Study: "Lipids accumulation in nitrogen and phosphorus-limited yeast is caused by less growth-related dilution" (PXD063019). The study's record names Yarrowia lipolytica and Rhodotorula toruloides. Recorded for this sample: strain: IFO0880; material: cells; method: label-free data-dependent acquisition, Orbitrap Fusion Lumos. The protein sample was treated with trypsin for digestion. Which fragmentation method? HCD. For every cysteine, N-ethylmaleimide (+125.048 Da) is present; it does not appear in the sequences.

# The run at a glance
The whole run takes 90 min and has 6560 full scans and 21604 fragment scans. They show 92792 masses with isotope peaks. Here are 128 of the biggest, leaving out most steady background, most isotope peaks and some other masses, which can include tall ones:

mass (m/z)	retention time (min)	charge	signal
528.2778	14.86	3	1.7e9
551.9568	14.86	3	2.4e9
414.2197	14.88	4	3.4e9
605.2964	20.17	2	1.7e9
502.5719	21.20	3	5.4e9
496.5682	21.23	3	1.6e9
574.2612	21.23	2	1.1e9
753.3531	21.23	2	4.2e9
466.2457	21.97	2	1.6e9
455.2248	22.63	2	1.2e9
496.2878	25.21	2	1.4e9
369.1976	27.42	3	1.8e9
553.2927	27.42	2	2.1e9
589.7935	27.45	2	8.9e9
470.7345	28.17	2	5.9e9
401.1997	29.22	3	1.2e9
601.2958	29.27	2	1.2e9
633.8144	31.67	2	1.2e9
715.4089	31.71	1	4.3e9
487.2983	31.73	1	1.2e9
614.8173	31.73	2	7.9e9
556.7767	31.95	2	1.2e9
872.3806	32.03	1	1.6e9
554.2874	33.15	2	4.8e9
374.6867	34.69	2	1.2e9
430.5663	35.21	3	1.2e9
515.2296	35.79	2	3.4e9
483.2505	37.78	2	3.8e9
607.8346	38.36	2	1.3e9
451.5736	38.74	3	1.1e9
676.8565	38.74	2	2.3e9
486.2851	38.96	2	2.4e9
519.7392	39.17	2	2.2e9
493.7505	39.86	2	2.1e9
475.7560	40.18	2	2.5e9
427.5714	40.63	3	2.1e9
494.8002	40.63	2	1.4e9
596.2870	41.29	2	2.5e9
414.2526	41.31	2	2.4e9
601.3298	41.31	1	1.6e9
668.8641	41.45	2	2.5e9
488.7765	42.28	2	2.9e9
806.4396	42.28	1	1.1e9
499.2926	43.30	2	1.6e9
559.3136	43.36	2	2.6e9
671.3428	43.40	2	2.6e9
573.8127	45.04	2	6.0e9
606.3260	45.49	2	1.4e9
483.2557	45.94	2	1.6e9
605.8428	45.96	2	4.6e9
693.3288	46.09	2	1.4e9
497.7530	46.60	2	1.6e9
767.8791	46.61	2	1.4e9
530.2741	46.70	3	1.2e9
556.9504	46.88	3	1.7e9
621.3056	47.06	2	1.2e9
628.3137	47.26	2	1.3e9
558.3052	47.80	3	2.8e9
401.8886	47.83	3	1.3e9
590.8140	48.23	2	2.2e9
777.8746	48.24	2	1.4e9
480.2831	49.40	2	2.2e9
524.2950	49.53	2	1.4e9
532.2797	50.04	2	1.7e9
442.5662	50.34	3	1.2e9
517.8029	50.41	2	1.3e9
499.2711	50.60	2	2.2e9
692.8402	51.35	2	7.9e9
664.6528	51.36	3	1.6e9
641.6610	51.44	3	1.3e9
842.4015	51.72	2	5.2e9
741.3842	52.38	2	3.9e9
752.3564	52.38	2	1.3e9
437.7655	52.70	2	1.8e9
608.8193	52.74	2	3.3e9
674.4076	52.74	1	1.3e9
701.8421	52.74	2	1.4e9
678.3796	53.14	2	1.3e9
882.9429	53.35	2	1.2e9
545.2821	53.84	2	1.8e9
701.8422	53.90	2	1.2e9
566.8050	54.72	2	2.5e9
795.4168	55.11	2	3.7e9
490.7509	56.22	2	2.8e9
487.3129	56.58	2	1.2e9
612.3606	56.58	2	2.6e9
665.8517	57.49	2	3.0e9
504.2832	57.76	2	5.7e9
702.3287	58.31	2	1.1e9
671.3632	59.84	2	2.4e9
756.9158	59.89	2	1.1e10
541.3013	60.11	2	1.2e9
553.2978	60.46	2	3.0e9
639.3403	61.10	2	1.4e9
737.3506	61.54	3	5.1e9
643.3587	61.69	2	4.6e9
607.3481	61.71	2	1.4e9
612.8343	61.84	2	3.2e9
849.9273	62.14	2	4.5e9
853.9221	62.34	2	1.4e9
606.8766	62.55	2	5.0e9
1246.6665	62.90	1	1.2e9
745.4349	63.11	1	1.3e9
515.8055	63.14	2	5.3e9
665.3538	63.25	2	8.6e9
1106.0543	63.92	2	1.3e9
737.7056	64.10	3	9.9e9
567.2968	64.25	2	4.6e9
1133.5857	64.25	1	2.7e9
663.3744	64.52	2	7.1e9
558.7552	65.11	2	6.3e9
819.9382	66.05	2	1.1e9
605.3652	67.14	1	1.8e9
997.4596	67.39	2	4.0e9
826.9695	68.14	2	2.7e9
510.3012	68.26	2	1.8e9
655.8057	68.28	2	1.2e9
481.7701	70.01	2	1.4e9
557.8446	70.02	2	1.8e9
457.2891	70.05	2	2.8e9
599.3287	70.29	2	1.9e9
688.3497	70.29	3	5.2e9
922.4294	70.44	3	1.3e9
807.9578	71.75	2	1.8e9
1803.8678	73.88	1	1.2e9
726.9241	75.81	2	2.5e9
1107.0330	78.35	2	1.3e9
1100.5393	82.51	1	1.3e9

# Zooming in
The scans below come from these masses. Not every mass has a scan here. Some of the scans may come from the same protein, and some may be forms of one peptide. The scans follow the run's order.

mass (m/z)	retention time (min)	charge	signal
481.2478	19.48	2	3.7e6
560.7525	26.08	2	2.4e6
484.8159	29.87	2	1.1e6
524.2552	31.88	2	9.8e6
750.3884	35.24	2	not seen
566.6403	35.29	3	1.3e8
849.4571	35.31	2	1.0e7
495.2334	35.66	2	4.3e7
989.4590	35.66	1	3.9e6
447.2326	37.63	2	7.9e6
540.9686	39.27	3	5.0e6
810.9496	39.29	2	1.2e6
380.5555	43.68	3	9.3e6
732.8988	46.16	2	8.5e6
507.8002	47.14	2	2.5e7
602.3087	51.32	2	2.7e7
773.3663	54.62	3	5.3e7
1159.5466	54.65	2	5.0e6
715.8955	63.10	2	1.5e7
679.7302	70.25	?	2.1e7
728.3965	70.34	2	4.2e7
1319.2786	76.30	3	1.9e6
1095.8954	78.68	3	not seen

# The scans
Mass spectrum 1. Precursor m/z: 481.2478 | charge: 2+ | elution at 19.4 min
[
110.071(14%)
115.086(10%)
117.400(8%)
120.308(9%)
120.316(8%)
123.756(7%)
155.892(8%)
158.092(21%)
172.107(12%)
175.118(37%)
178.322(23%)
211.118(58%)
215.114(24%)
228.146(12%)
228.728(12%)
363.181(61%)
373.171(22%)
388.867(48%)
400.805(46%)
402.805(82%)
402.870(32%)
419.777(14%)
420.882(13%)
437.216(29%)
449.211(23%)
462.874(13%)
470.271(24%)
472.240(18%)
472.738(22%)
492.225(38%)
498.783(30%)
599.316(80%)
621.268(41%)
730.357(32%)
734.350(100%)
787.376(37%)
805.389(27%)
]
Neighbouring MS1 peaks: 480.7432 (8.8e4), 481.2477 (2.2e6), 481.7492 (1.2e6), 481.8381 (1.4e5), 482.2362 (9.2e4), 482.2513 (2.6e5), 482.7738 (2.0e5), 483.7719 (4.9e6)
Peak assignments: 158.092 y1-NH3 | 175.118 y1 | 211.118 b2-NH3 | 215.114 y2-NH3 | 228.146 b2 | 363.181 y3 | 437.216 y7-NH3++ | 470.271 b4 | 472.240 p-H2O++ | 472.738 p-NH3++ | 492.225 y4 | 599.316 b5 | 621.268 y5 | 730.357 b6 | 734.350 y6 | 787.376 b7
Best match: ARLEEMGR (prob. 98%)
Source protein: Transcriptional activator HAP2 (RHTO0S_13e05314g, A0A061BJB6)

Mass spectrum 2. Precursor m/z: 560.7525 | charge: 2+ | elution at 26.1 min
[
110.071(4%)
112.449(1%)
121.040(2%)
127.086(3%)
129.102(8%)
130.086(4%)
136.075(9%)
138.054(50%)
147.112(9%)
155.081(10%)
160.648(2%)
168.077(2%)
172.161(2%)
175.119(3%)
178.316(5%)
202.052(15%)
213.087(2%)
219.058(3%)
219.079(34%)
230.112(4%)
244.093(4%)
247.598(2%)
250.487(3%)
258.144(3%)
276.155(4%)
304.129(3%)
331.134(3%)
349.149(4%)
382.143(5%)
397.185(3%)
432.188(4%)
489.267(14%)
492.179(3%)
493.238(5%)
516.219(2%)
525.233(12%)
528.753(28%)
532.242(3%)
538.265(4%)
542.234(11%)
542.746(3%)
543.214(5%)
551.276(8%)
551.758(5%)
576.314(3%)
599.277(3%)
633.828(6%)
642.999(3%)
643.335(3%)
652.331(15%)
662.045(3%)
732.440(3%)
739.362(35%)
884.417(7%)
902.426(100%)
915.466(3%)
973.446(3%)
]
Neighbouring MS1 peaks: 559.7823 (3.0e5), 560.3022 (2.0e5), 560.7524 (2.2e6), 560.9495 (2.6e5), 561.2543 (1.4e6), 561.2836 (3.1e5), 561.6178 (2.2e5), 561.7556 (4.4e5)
Peak assignments: 129.102 y1-H2O | 130.086 y1-NH3 | 136.075 imm(Y) | 147.112 y1 | 155.081 b2-CH4SO | 219.079 b2 | 258.144 y2-H2O | 276.155 y2 | 382.143 b3 | 489.267 y5 | 493.238 y9-CH4SO++ | 525.233 y9++ | 528.753 p-CH4SO++ | 652.331 y6 | 739.362 y7 | 884.417 y8-H2O | 902.426 y8
Best match: AM[Oxidation]YSYGGVEK (prob. 99%)
Source protein: Uncharacterized protein (FGENESH: predicted gene_4.44, A0A0K3CCV3)

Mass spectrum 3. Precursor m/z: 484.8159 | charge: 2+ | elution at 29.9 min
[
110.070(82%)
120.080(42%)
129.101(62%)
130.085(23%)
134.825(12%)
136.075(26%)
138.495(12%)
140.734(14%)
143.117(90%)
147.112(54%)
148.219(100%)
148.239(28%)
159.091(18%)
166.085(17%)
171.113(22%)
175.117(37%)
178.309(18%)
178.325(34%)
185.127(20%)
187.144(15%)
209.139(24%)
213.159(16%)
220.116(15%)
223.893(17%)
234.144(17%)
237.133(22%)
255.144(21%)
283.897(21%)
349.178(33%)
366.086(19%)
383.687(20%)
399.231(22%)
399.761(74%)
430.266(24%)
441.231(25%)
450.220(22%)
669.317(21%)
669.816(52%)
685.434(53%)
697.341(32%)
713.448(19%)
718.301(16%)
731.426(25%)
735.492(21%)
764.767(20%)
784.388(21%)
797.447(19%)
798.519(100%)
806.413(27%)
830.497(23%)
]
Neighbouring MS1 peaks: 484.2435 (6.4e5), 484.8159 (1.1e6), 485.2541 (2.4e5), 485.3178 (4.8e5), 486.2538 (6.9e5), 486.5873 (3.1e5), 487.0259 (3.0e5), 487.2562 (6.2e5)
Peak assignments: 129.101 y1-H2O | 130.085 y1-NH3 | 143.117 a2 | 147.112 y1 | 171.113 b2 | 234.144 y2 | 399.761 y7++ | 430.266 y4 | 685.434 y6 | 735.492 b7 | 798.519 y7
Best match: GIIVRPVSK (prob. 95%)
Source protein: Uncharacterized protein (FGENESH: predicted gene_3.126, A0A0K3C7Z0)

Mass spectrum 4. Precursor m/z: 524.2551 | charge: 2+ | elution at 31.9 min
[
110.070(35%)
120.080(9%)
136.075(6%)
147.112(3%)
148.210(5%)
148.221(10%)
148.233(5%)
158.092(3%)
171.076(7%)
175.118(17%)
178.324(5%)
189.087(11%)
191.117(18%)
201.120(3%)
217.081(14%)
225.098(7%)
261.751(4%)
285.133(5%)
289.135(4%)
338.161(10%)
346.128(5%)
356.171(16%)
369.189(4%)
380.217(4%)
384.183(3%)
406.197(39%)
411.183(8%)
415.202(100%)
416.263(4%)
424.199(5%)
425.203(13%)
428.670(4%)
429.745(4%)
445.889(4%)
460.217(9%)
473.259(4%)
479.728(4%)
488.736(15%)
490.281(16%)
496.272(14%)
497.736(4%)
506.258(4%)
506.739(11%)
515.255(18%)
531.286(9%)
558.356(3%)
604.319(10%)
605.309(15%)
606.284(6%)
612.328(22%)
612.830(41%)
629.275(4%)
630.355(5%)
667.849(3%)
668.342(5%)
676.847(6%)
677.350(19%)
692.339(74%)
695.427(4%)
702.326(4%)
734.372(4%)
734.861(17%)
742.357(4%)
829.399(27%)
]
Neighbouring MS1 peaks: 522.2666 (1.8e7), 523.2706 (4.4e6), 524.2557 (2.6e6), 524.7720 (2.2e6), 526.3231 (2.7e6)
Peak assignments: 110.070 imm(H) | 120.080 imm(F) | 158.092 y1-NH3 | 175.118 y1 | 191.117 a2 | 225.098 int. HS | 285.133 int. FH | 289.135 y2-NH3 | 338.161 b3-H2O | 356.171 b3 | 406.197 y7-H2O++ | 415.202 y7++ | 473.259 y4-NH3 | 479.728 y8-H2O++ | 488.736 y8++ | 490.281 y4 | 515.255 p-H2O++ | 605.309 y5 | 629.275 b6 | 692.339 y6 | 742.357 b7 | 829.399 y7
Best match: AFHSDALMR (prob. 99%)
Source protein: BY PROTMAP: gi|472586995|gb|EMS24494.1| differentiation regulator, Nrd1 [Rhodosporidium toruloides NP11] gi|647394820|emb|CDR36054.1| RHTO0S01e13190g1_1 [Rhodosporidium toruloides] (FGENESH: predicted gene_2.321, A0A0K3CDQ9)

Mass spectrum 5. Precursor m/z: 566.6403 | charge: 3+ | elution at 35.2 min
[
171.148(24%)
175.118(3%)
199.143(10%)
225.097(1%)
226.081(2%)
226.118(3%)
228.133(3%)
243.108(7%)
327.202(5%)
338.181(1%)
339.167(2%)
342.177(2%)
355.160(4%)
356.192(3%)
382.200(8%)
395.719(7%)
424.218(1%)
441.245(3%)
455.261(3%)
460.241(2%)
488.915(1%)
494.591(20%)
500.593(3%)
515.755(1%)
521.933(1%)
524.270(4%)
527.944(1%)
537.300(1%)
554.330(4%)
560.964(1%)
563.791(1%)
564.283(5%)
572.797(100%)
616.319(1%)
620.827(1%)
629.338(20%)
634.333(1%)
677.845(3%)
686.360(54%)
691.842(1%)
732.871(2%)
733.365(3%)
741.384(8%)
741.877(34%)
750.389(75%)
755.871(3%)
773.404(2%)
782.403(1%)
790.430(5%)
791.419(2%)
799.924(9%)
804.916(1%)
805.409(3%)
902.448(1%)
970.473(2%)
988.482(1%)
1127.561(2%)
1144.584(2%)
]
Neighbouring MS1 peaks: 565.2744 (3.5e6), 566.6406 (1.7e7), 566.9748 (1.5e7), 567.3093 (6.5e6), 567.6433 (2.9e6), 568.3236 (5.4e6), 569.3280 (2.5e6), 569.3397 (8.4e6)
Peak assignments: 171.148 a2 | 175.118 y1 | 199.143 b2 | 226.118 int. PQ | 228.133 int. VQ | 243.108 int. QN | 327.202 b3 | 342.177 int. VQN | 355.160 int. PQE | 356.192 int. QNL | 395.719 y7++ | 424.218 b4-NH3 | 441.245 b4 | 455.261 int. VQNL | 460.241 y8++ | 500.593 y13+++ | 515.755 y9-NH3++ | 524.270 y9++ | 537.300 b5-NH3 | 554.330 b5 | 560.964 p-NH3+++ | 563.791 y10-H2O++ | 564.283 y10-NH3++ | 572.797 y10++ | 616.319 int. PAYAGR | 620.827 y11-NH3++ | 629.338 y11++ | 677.845 y12-NH3++ | 686.360 y12++ | 741.384 y13-H2O++ | 741.877 y13-NH3++ | 750.389 y13++ | 773.404 y7-NH3 | 790.430 y7 | 799.924 y14++ | 902.448 y8-NH3 | 1127.561 y10-NH3 | 1144.584 y10
Best match: VVQNLPQEPAYAGRR (prob. 99%)
Source protein: BY PROTMAP: gi|472586995|gb|EMS24494.1| differentiation regulator, Nrd1 [Rhodosporidium toruloides NP11] gi|647394820|emb|CDR36054.1| RHTO0S01e13190g1_1 [Rhodosporidium toruloides] (FGENESH: predicted gene_2.321, A0A0K3CDQ9)

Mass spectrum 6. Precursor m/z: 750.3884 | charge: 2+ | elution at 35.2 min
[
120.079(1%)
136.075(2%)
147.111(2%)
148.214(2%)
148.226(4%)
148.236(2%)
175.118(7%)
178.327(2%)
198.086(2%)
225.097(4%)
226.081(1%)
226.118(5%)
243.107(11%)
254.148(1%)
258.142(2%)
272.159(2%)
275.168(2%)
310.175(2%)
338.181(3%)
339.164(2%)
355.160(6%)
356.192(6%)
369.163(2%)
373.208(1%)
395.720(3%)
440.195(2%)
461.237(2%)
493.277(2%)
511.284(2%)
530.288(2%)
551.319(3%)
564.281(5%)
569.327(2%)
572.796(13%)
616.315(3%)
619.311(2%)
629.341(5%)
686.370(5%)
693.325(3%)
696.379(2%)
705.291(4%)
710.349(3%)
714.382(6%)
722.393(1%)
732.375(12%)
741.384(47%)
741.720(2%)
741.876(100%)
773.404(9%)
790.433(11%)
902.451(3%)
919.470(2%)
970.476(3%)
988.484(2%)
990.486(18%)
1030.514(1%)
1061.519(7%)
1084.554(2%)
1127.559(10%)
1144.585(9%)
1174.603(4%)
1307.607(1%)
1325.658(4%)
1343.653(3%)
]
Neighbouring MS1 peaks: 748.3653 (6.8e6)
Compared with scan 5, this peptide measures about 198.14 Da lighter. Recurring here: scan 5's y1, y7, y7++, y10, y10++, y11++ and y12++. Moved by the same mass: scan 5's b4 to 243.107 (b2 here), b5 to 356.192 (b3 here).
Peak assignments: 136.075 imm(Y) | 175.118 y1 | 225.097 b2-H2O | 226.081 b2-NH3 | 226.118 int. PQ | 243.107 b2 | 338.181 b3-H2O | 339.164 b3-NH3 | 355.160 int. PQE | 356.192 b3 | 395.720 y7++ | 564.281 b5-NH3 | 572.796 y10++ | 629.341 y11++ | 686.370 y12++ | 693.325 b6-NH3 | 710.349 b6 | 741.384 p-H2O++ | 741.876 p-NH3++ | 773.404 y7-NH3 | 790.433 y7 | 902.451 y8-NH3 | 919.470 y8 | 1030.514 y9-NH3 | 1127.559 y10-NH3 | 1144.585 y10 | 1325.658 b12
Best match: QNLPQEPAYAGRR (prob. 99%)
Source protein: BY PROTMAP: gi|472586995|gb|EMS24494.1| differentiation regulator, Nrd1 [Rhodosporidium toruloides NP11] gi|647394820|emb|CDR36054.1| RHTO0S01e13190g1_1 [Rhodosporidium toruloides] (FGENESH: predicted gene_2.321, A0A0K3CDQ9)

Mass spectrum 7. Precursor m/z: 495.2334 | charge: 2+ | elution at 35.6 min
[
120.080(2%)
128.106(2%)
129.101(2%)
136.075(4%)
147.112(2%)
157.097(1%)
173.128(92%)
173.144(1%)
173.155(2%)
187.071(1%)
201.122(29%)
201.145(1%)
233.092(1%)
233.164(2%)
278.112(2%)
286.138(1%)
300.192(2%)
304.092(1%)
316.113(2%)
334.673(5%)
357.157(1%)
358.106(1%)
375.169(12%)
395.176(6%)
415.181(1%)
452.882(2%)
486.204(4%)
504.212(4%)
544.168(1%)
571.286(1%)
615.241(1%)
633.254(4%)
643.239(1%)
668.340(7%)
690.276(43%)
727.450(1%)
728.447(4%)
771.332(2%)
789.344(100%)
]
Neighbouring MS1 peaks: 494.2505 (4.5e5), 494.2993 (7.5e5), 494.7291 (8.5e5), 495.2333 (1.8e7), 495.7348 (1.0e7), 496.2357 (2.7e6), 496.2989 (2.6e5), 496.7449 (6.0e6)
Peak assignments: 129.101 y1-H2O | 147.112 y1 | 157.097 int. VG | 173.128 a2 | 187.071 int. GE | 201.122 b2 | 286.138 int. VGE | 300.192 b3 | 316.113 int. GEE | 357.157 y2-H2O | 358.106 int. EC | 375.169 y2 | 395.176 y6++ | 415.181 int. VGEE | 486.204 y3-H2O | 504.212 y3 | 544.168 int. GEEC | 615.241 y4-H2O | 633.254 y4 | 690.276 y5 | 771.332 y6-H2O | 789.344 y6
Best match: SIVGEECK (prob. 99%)
Source protein: mannose-1-phosphate guanylyltransferase (FGENESH: predicted gene_14.192, A0A0K3CU80)

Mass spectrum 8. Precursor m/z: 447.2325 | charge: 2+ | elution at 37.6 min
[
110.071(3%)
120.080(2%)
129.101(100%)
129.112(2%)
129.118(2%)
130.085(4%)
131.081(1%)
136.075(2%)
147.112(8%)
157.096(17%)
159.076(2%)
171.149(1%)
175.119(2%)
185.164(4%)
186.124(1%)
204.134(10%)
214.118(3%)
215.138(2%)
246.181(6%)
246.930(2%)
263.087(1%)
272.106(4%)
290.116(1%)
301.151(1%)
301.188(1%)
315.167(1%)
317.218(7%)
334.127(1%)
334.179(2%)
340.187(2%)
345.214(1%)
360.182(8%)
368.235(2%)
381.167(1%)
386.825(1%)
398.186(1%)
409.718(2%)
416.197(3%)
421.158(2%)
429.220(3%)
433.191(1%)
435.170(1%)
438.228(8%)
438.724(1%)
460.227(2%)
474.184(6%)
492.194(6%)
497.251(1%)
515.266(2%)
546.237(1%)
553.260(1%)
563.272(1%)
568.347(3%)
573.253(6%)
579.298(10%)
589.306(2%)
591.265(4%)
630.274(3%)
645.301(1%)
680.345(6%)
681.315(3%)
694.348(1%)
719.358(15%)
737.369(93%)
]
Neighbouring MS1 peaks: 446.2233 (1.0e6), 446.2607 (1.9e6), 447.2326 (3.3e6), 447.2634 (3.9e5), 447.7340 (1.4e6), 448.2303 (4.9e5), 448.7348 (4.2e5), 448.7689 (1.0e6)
Peak assignments: 129.101 a2 | 130.085 y1-NH3 | 131.081 int. GT-CO | 147.112 y1 | 157.096 b2 | 159.076 int. GT | 186.124 a3 | 214.118 b3 | 246.181 y2 | 263.087 int. MM | 272.106 int. GTM-H2O | 290.116 int. GTM | 315.167 b4 | 317.218 y3 | 334.127 int. MMA | 360.182 y7-H2O++ | 409.718 y8-H2O++ | 421.158 int. GTMM | 433.191 int. MMAV | 435.170 int. TMMA | 438.228 p-H2O++ | 438.724 p-NH3++ | 579.298 y5 | 630.274 b7-H2O | 680.345 y6 | 719.358 y7-H2O | 737.369 y7
Best match: GVGTMMAVK (prob. 99%)
Source protein: mannose-1-phosphate guanylyltransferase (FGENESH: predicted gene_14.192, A0A0K3CU80)

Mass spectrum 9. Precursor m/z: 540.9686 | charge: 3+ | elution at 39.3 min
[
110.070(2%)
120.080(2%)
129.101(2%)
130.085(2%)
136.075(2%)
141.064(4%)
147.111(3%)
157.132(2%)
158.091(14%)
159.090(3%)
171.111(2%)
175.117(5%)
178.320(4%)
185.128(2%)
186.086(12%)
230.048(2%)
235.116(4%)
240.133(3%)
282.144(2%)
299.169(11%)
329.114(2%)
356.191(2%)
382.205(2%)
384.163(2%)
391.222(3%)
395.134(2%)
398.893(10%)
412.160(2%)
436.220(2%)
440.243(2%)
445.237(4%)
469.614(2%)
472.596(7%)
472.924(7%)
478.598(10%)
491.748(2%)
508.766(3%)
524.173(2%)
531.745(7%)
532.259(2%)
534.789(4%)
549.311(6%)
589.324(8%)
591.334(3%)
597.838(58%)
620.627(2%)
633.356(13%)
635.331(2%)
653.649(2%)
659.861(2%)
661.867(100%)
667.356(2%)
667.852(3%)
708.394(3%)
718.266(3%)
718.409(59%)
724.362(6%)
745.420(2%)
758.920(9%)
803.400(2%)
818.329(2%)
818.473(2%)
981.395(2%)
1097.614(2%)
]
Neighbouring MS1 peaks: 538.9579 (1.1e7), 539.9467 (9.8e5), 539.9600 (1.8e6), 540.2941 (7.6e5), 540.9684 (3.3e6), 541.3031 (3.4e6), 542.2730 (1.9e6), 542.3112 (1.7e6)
Peak assignments: 157.132 int. AL-CO | 158.091 a2 | 171.111 int. LG | 175.117 y1 | 185.128 int. AL | 186.086 b2 | 282.144 b3-NH3 | 299.169 b3 | 356.191 b4 | 549.311 y12++ | 589.324 y13-NH3++ | 597.838 y13++ | 633.356 y14++ | 661.867 y15++ | 718.409 y16++ | 745.420 y17-NH3++ | 1097.614 y12
Best match: NALGAPPATAAGAGLGRR (prob. 90%)
Source protein: Muniscin C-terminal mu homology domain-domain containing protein (AAT19DRAFT_10565, A0A2S9ZZ47)

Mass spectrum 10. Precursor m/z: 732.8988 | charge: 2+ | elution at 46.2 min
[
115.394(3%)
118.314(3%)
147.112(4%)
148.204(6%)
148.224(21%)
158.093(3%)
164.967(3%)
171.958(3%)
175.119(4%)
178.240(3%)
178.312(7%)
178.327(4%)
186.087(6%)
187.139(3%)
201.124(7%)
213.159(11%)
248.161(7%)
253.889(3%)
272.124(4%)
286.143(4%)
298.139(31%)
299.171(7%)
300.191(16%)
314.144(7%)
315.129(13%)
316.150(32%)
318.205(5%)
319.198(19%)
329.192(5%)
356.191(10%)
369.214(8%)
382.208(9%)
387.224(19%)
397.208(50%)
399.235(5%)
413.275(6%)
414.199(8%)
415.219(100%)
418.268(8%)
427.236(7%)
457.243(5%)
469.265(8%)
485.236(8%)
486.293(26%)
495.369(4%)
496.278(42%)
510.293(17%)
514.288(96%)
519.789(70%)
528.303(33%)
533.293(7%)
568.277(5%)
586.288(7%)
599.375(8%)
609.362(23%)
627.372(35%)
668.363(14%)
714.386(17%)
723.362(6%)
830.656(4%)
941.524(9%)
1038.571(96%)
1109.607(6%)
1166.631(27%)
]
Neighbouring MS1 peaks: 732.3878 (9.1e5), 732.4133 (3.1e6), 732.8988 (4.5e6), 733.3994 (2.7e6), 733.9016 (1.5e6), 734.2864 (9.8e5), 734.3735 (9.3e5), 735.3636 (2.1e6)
Against scan 9, the neutral mass is about 156.10 Da lighter. Recurring here: that scan's b2, b3, b4 and y1. Shifted by that mass, divided by the ion's charge: that scan's y12 to 941.524 (y11 here), y13++ to 519.789 (y12++ here).
Peak assignments: 158.093 a2 | 175.119 y1 | 186.087 b2 | 299.171 b3 | 356.191 b4 | 387.224 y9++ | 399.235 a5 | 427.236 b5 | 519.789 y12++ | 941.524 y11 | 1038.571 y12 | 1109.607 y13 | 1166.631 y14
Best match: NALGAPPATAAGAGLGR (prob. 90%)
Source protein: Muniscin C-terminal mu homology domain-domain containing protein (AAT19DRAFT_10565, A0A2S9ZZ47)

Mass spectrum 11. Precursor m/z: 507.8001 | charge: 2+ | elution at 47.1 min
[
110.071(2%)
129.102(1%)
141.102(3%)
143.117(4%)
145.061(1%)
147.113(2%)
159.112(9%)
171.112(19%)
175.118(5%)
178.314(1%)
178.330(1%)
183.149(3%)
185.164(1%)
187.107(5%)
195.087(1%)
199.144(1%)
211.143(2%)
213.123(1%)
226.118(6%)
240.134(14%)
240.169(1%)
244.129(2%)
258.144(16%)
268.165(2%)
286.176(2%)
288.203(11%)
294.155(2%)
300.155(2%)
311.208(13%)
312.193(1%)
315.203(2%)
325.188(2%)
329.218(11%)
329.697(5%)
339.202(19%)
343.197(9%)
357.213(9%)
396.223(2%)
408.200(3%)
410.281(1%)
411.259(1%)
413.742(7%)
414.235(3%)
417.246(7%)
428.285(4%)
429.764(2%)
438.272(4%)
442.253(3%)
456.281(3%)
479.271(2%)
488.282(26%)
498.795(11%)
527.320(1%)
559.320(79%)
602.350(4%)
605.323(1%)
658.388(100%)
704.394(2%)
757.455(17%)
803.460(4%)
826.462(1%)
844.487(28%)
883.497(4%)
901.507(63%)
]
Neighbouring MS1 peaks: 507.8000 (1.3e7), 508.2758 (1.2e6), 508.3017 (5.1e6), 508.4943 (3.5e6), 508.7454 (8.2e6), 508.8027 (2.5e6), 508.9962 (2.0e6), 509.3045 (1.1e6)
Peak assignments: 143.117 a2 | 145.061 int. GS | 159.112 int. SV-CO | 171.112 b2 | 175.118 y1 | 187.107 int. SV | 199.144 int. VV | 226.118 int. GSV-H2O | 240.134 b3-H2O | 244.129 int. GSV | 258.144 b3 | 268.165 int. SVV-H2O | 286.176 int. SVV | 288.203 y2 | 329.218 a4 | 329.697 y6++ | 339.202 b4-H2O | 343.197 int. GSVV | 357.213 b4 | 413.742 y8-H2O++ | 414.235 y8-NH3++ | 417.246 y3 | 428.285 a5 | 438.272 b5-H2O | 442.253 y9-H2O++ | 456.281 b5 | 488.282 y4 | 498.795 p-H2O++ | 527.320 b6 | 559.320 y5 | 658.388 y6 | 757.455 y7 | 844.487 y8 | 883.497 y9-H2O | 901.507 y9
Best match: IGSVVAAELR (prob. 99%)
Source protein: Large ribosomal subunit protein uL14m (RHTO0S_18e01926g, A0A061BEW8)

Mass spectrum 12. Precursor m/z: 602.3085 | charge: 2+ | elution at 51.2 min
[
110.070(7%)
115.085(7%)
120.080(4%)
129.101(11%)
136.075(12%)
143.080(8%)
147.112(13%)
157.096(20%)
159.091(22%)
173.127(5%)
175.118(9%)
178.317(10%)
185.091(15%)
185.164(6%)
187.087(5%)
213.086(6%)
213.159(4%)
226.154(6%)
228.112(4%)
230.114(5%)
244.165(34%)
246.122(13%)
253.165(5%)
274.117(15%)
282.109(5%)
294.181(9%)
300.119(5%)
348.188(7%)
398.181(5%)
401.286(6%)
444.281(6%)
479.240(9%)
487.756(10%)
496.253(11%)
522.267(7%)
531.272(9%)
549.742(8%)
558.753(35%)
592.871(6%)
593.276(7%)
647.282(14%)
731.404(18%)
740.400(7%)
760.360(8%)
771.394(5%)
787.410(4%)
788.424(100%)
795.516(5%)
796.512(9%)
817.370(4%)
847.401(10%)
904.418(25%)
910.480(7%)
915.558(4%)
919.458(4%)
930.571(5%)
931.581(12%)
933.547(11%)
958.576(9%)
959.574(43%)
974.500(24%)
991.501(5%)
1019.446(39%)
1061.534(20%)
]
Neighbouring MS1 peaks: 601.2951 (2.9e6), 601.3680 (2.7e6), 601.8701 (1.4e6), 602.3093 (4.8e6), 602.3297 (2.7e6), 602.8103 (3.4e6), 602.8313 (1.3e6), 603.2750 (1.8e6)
Peak assignments: 115.085 a2 | 143.080 b2 | 159.091 imm(W) | 175.118 y1 | 230.114 b3 | 398.181 b4-H2O | 401.286 y3 | 479.240 y8-NH3++ | 487.756 y8++ | 522.267 y9-H2O++ | 531.272 y9++ | 731.404 y6 | 771.394 y7-NH3 | 788.424 y7 | 974.500 y8 | 1061.534 y9
Best match: AASWGQSDILR (prob. 99%)
Source protein: Ankyrin repeat-containing domain protein (FGENESH: predicted gene_1.538, A0A0K3C7N9)

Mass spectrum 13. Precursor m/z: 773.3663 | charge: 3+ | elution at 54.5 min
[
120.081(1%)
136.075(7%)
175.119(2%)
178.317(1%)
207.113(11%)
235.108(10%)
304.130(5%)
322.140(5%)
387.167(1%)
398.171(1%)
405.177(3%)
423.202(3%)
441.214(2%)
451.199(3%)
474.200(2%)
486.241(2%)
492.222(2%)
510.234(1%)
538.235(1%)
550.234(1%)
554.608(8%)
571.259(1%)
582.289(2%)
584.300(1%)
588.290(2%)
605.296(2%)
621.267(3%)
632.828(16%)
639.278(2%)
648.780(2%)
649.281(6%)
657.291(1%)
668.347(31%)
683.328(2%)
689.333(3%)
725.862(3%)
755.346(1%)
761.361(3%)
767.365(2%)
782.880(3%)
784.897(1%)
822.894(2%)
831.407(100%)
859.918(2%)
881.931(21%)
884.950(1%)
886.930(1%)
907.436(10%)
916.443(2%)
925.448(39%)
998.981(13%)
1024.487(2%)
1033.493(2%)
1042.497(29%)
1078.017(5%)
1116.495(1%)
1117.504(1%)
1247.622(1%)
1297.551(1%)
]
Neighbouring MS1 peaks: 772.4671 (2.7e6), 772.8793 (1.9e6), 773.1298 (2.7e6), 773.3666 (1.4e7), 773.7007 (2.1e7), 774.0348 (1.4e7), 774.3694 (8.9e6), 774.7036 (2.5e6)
Peak assignments: 120.081 imm(F) | 136.075 imm(Y) | 175.119 y1 | 207.113 a2 | 235.108 b2 | 304.130 b3-H2O | 322.140 b3 | 398.171 int. PNDA | 451.199 b4-H2O | 486.241 y8++ | 492.222 y4 | 538.235 b5-H2O | 584.300 y10++ | 621.267 y5 | 632.828 y11++ | 639.278 b6-H2O | 657.291 b6 | 668.347 y12++ | 725.862 y13++ | 767.365 p-H2O+++ | 782.880 y14++ | 822.894 y15-NH3++ | 831.407 y15++ | 881.931 y16++ | 916.443 y17-H2O++ | 925.448 y17++ | 998.981 y18++ | 1033.493 y19-H2O++ | 1042.497 y19++ | 1078.017 y20++ | 1247.622 y11-NH3
Best match: YASFSTPNDAPPVPRPEMGER (prob. 99%)
Source protein: Muniscin C-terminal mu homology domain-domain containing protein (AAT19DRAFT_10565, A0A2S9ZZ47)

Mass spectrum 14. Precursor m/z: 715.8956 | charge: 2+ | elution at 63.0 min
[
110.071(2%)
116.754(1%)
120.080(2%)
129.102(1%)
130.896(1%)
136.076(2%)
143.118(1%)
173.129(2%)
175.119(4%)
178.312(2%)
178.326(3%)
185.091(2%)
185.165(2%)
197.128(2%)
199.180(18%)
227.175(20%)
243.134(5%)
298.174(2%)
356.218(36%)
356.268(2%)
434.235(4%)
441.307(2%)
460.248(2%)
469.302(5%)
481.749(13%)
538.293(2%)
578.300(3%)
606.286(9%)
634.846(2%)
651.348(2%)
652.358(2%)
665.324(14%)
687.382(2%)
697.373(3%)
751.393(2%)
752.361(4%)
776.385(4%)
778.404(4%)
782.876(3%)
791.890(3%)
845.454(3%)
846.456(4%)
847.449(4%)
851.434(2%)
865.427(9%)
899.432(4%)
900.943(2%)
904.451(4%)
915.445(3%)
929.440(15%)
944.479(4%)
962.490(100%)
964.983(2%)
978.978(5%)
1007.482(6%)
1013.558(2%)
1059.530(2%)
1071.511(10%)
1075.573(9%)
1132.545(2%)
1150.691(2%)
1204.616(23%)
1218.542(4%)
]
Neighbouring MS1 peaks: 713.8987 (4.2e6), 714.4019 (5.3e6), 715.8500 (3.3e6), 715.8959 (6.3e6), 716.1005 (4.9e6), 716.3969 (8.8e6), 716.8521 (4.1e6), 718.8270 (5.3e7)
Peak assignments: 175.119 y1 | 185.091 int. PS | 199.180 a2 | 227.175 b2 | 243.134 int. IE | 298.174 int. LPS | 356.218 b3 | 441.307 a4 | 469.302 b4 | 481.749 y10++ | 538.293 y11++ | 665.324 y7 | 778.404 y8 | 944.479 y10-H2O | 962.490 y10 | 1075.573 y11 | 1204.616 y12
Best match: IIELPSISSSSAAR (prob. 99%)
Source protein: BRCA1-associated protein (AAT19DRAFT_9248, A0A2T0AJR7)

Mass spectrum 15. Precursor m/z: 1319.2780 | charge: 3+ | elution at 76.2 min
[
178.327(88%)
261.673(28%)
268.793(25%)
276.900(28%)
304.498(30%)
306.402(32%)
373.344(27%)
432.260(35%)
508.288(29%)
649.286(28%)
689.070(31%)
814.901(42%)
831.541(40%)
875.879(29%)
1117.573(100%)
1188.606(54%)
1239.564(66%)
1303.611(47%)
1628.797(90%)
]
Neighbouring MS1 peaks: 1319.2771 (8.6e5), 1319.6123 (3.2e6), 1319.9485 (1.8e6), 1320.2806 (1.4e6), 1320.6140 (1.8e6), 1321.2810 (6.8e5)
Peak assignments: 432.260 y4 | 814.901 y15++ | 1117.573 y10 | 1188.606 y11 | 1303.611 y12 | 1628.797 y15
Best match: TLTGETGPSSSTDSSSALASSTSSQPDLDAPTNELMSAVR (prob. 60%); alternatively something else (prob. 40%)
Source protein: Ankyrin repeat-containing domain protein (FGENESH: predicted gene_1.538, A0A0K3C7N9), if the peptide is right

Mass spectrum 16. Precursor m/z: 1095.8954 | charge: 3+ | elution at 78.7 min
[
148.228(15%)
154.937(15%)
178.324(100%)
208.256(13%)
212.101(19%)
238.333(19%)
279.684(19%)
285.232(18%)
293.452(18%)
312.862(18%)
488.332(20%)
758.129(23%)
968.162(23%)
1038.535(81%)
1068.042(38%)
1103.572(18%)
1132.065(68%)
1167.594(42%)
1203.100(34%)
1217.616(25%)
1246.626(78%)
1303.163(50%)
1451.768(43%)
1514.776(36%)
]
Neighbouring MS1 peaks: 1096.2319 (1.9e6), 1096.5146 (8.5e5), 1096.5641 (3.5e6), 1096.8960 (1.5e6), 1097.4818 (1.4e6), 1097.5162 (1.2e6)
Peak assignments: 212.101 int. PN | 1038.535 y32+++ | 1068.042 y21++ | 1103.572 y22++ | 1132.065 y23++ | 1167.594 y24++ | 1203.100 y25++ | 1217.616 y12 | 1246.626 y26++ | 1303.163 y27++ | 1451.768 y30++ | 1514.776 y15
Best match: TAPNPSLLSAAGAGEFTVSPSLAAHNGTTVTAFK (prob. 90%)
Source protein: Muniscin C-terminal mu homology domain-domain containing protein (AAT19DRAFT_10565, A0A2S9ZZ47)

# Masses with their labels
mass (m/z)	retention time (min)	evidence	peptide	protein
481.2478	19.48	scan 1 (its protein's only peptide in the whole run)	ARLEEMGR	Transcriptional activator HAP2 (A0A061BJB6) (rests on one peptide)
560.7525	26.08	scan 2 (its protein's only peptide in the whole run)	AM[Oxidation]YSYGGVEK	Uncharacterized protein (A0A0K3CCV3) (rests on one peptide)
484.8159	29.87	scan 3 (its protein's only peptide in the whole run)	GIIVRPVSK	Uncharacterized protein (A0A0K3C7Z0) (rests on one peptide)
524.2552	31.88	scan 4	AFHSDALMR	BY PROTMAP: gi|472586995|gb|EMS24494.1| differentiation regulator, Nrd1 [Rhodosporidium toruloides NP11] gi|647394820|emb|CDR36054.1| RHTO0S01e13190g1_1 [Rhodosporidium toruloides] (A0A0K3CDQ9)
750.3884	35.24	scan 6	QNLPQEPAYAGRR	BY PROTMAP: gi|472586995|gb|EMS24494.1| differentiation regulator, Nrd1 [Rhodosporidium toruloides NP11] gi|647394820|emb|CDR36054.1| RHTO0S01e13190g1_1 [Rhodosporidium toruloides] (A0A0K3CDQ9)
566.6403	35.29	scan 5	VVQNLPQEPAYAGRR	BY PROTMAP: gi|472586995|gb|EMS24494.1| differentiation regulator, Nrd1 [Rhodosporidium toruloides NP11] gi|647394820|emb|CDR36054.1| RHTO0S01e13190g1_1 [Rhodosporidium toruloides] (A0A0K3CDQ9)
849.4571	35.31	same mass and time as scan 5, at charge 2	VVQNLPQEPAYAGRR	BY PROTMAP: gi|472586995|gb|EMS24494.1| differentiation regulator, Nrd1 [Rhodosporidium toruloides NP11] gi|647394820|emb|CDR36054.1| RHTO0S01e13190g1_1 [Rhodosporidium toruloides] (A0A0K3CDQ9)
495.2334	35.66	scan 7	SIVGEECK	mannose-1-phosphate guanylyltransferase (A0A0K3CU80)
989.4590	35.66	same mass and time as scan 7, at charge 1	SIVGEECK	mannose-1-phosphate guanylyltransferase (A0A0K3CU80)
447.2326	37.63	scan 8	GVGTMMAVK	mannose-1-phosphate guanylyltransferase (A0A0K3CU80)
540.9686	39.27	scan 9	NALGAPPATAAGAGLGRR	Muniscin C-terminal mu homology domain-domain containing protein (A0A2S9ZZ47)
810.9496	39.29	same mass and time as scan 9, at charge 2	NALGAPPATAAGAGLGRR	Muniscin C-terminal mu homology domain-domain containing protein (A0A2S9ZZ47)
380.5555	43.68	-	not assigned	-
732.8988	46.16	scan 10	NALGAPPATAAGAGLGR	Muniscin C-terminal mu homology domain-domain containing protein (A0A2S9ZZ47)
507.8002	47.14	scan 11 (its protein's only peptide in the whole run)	IGSVVAAELR	Large ribosomal subunit protein uL14m (A0A061BEW8) (rests on one peptide)
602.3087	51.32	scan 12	AASWGQSDILR	Ankyrin repeat-containing domain protein (A0A0K3C7N9)
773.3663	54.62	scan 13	YASFSTPNDAPPVPRPEMGER	Muniscin C-terminal mu homology domain-domain containing protein (A0A2S9ZZ47)
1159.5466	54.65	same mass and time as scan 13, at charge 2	YASFSTPNDAPPVPRPEMGER	Muniscin C-terminal mu homology domain-domain containing protein (A0A2S9ZZ47)
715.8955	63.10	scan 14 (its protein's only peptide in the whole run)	IIELPSISSSSAAR	BRCA1-associated protein (A0A2T0AJR7) (rests on one peptide)
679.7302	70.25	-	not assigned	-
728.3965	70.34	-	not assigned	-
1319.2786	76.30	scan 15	TLTGETGPSSSTDSSSALASSTSSQPDLDAPTNELMSAVR (uncertain)	Ankyrin repeat-containing domain protein (A0A0K3C7N9), if the peptide is right
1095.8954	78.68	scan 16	TAPNPSLLSAAGAGEFTVSPSLAAHNGTTVTAFK	Muniscin C-terminal mu homology domain-domain containing protein (A0A2S9ZZ47)

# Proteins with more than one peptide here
- Scans 4, 5 and 6: 3 peptides of BY PROTMAP: gi|472586995|gb|EMS24494.1| differentiation regulator, Nrd1 [Rhodosporidium toruloides NP11] gi|647394820|emb|CDR36054.1| RHTO0S01e13190g1_1 [Rhodosporidium toruloides] (FGENESH: predicted gene_2.321, A0A0K3CDQ9). These scans cover residues 343-351 and 436-450 of its 777 residues.
- Scans 7 and 8: 2 peptides of mannose-1-phosphate guanylyltransferase (FGENESH: predicted gene_14.192, A0A0K3CU80). These scans cover residues 158-166 and 373-380 of its 436 residues.
- Scans 9, 10, 13 and 16: 4 peptides of Muniscin C-terminal mu homology domain-domain containing protein (AAT19DRAFT_10565, A0A2S9ZZ47). These scans cover residues 383-403, 569-586 and 769-802 of its 974 residues.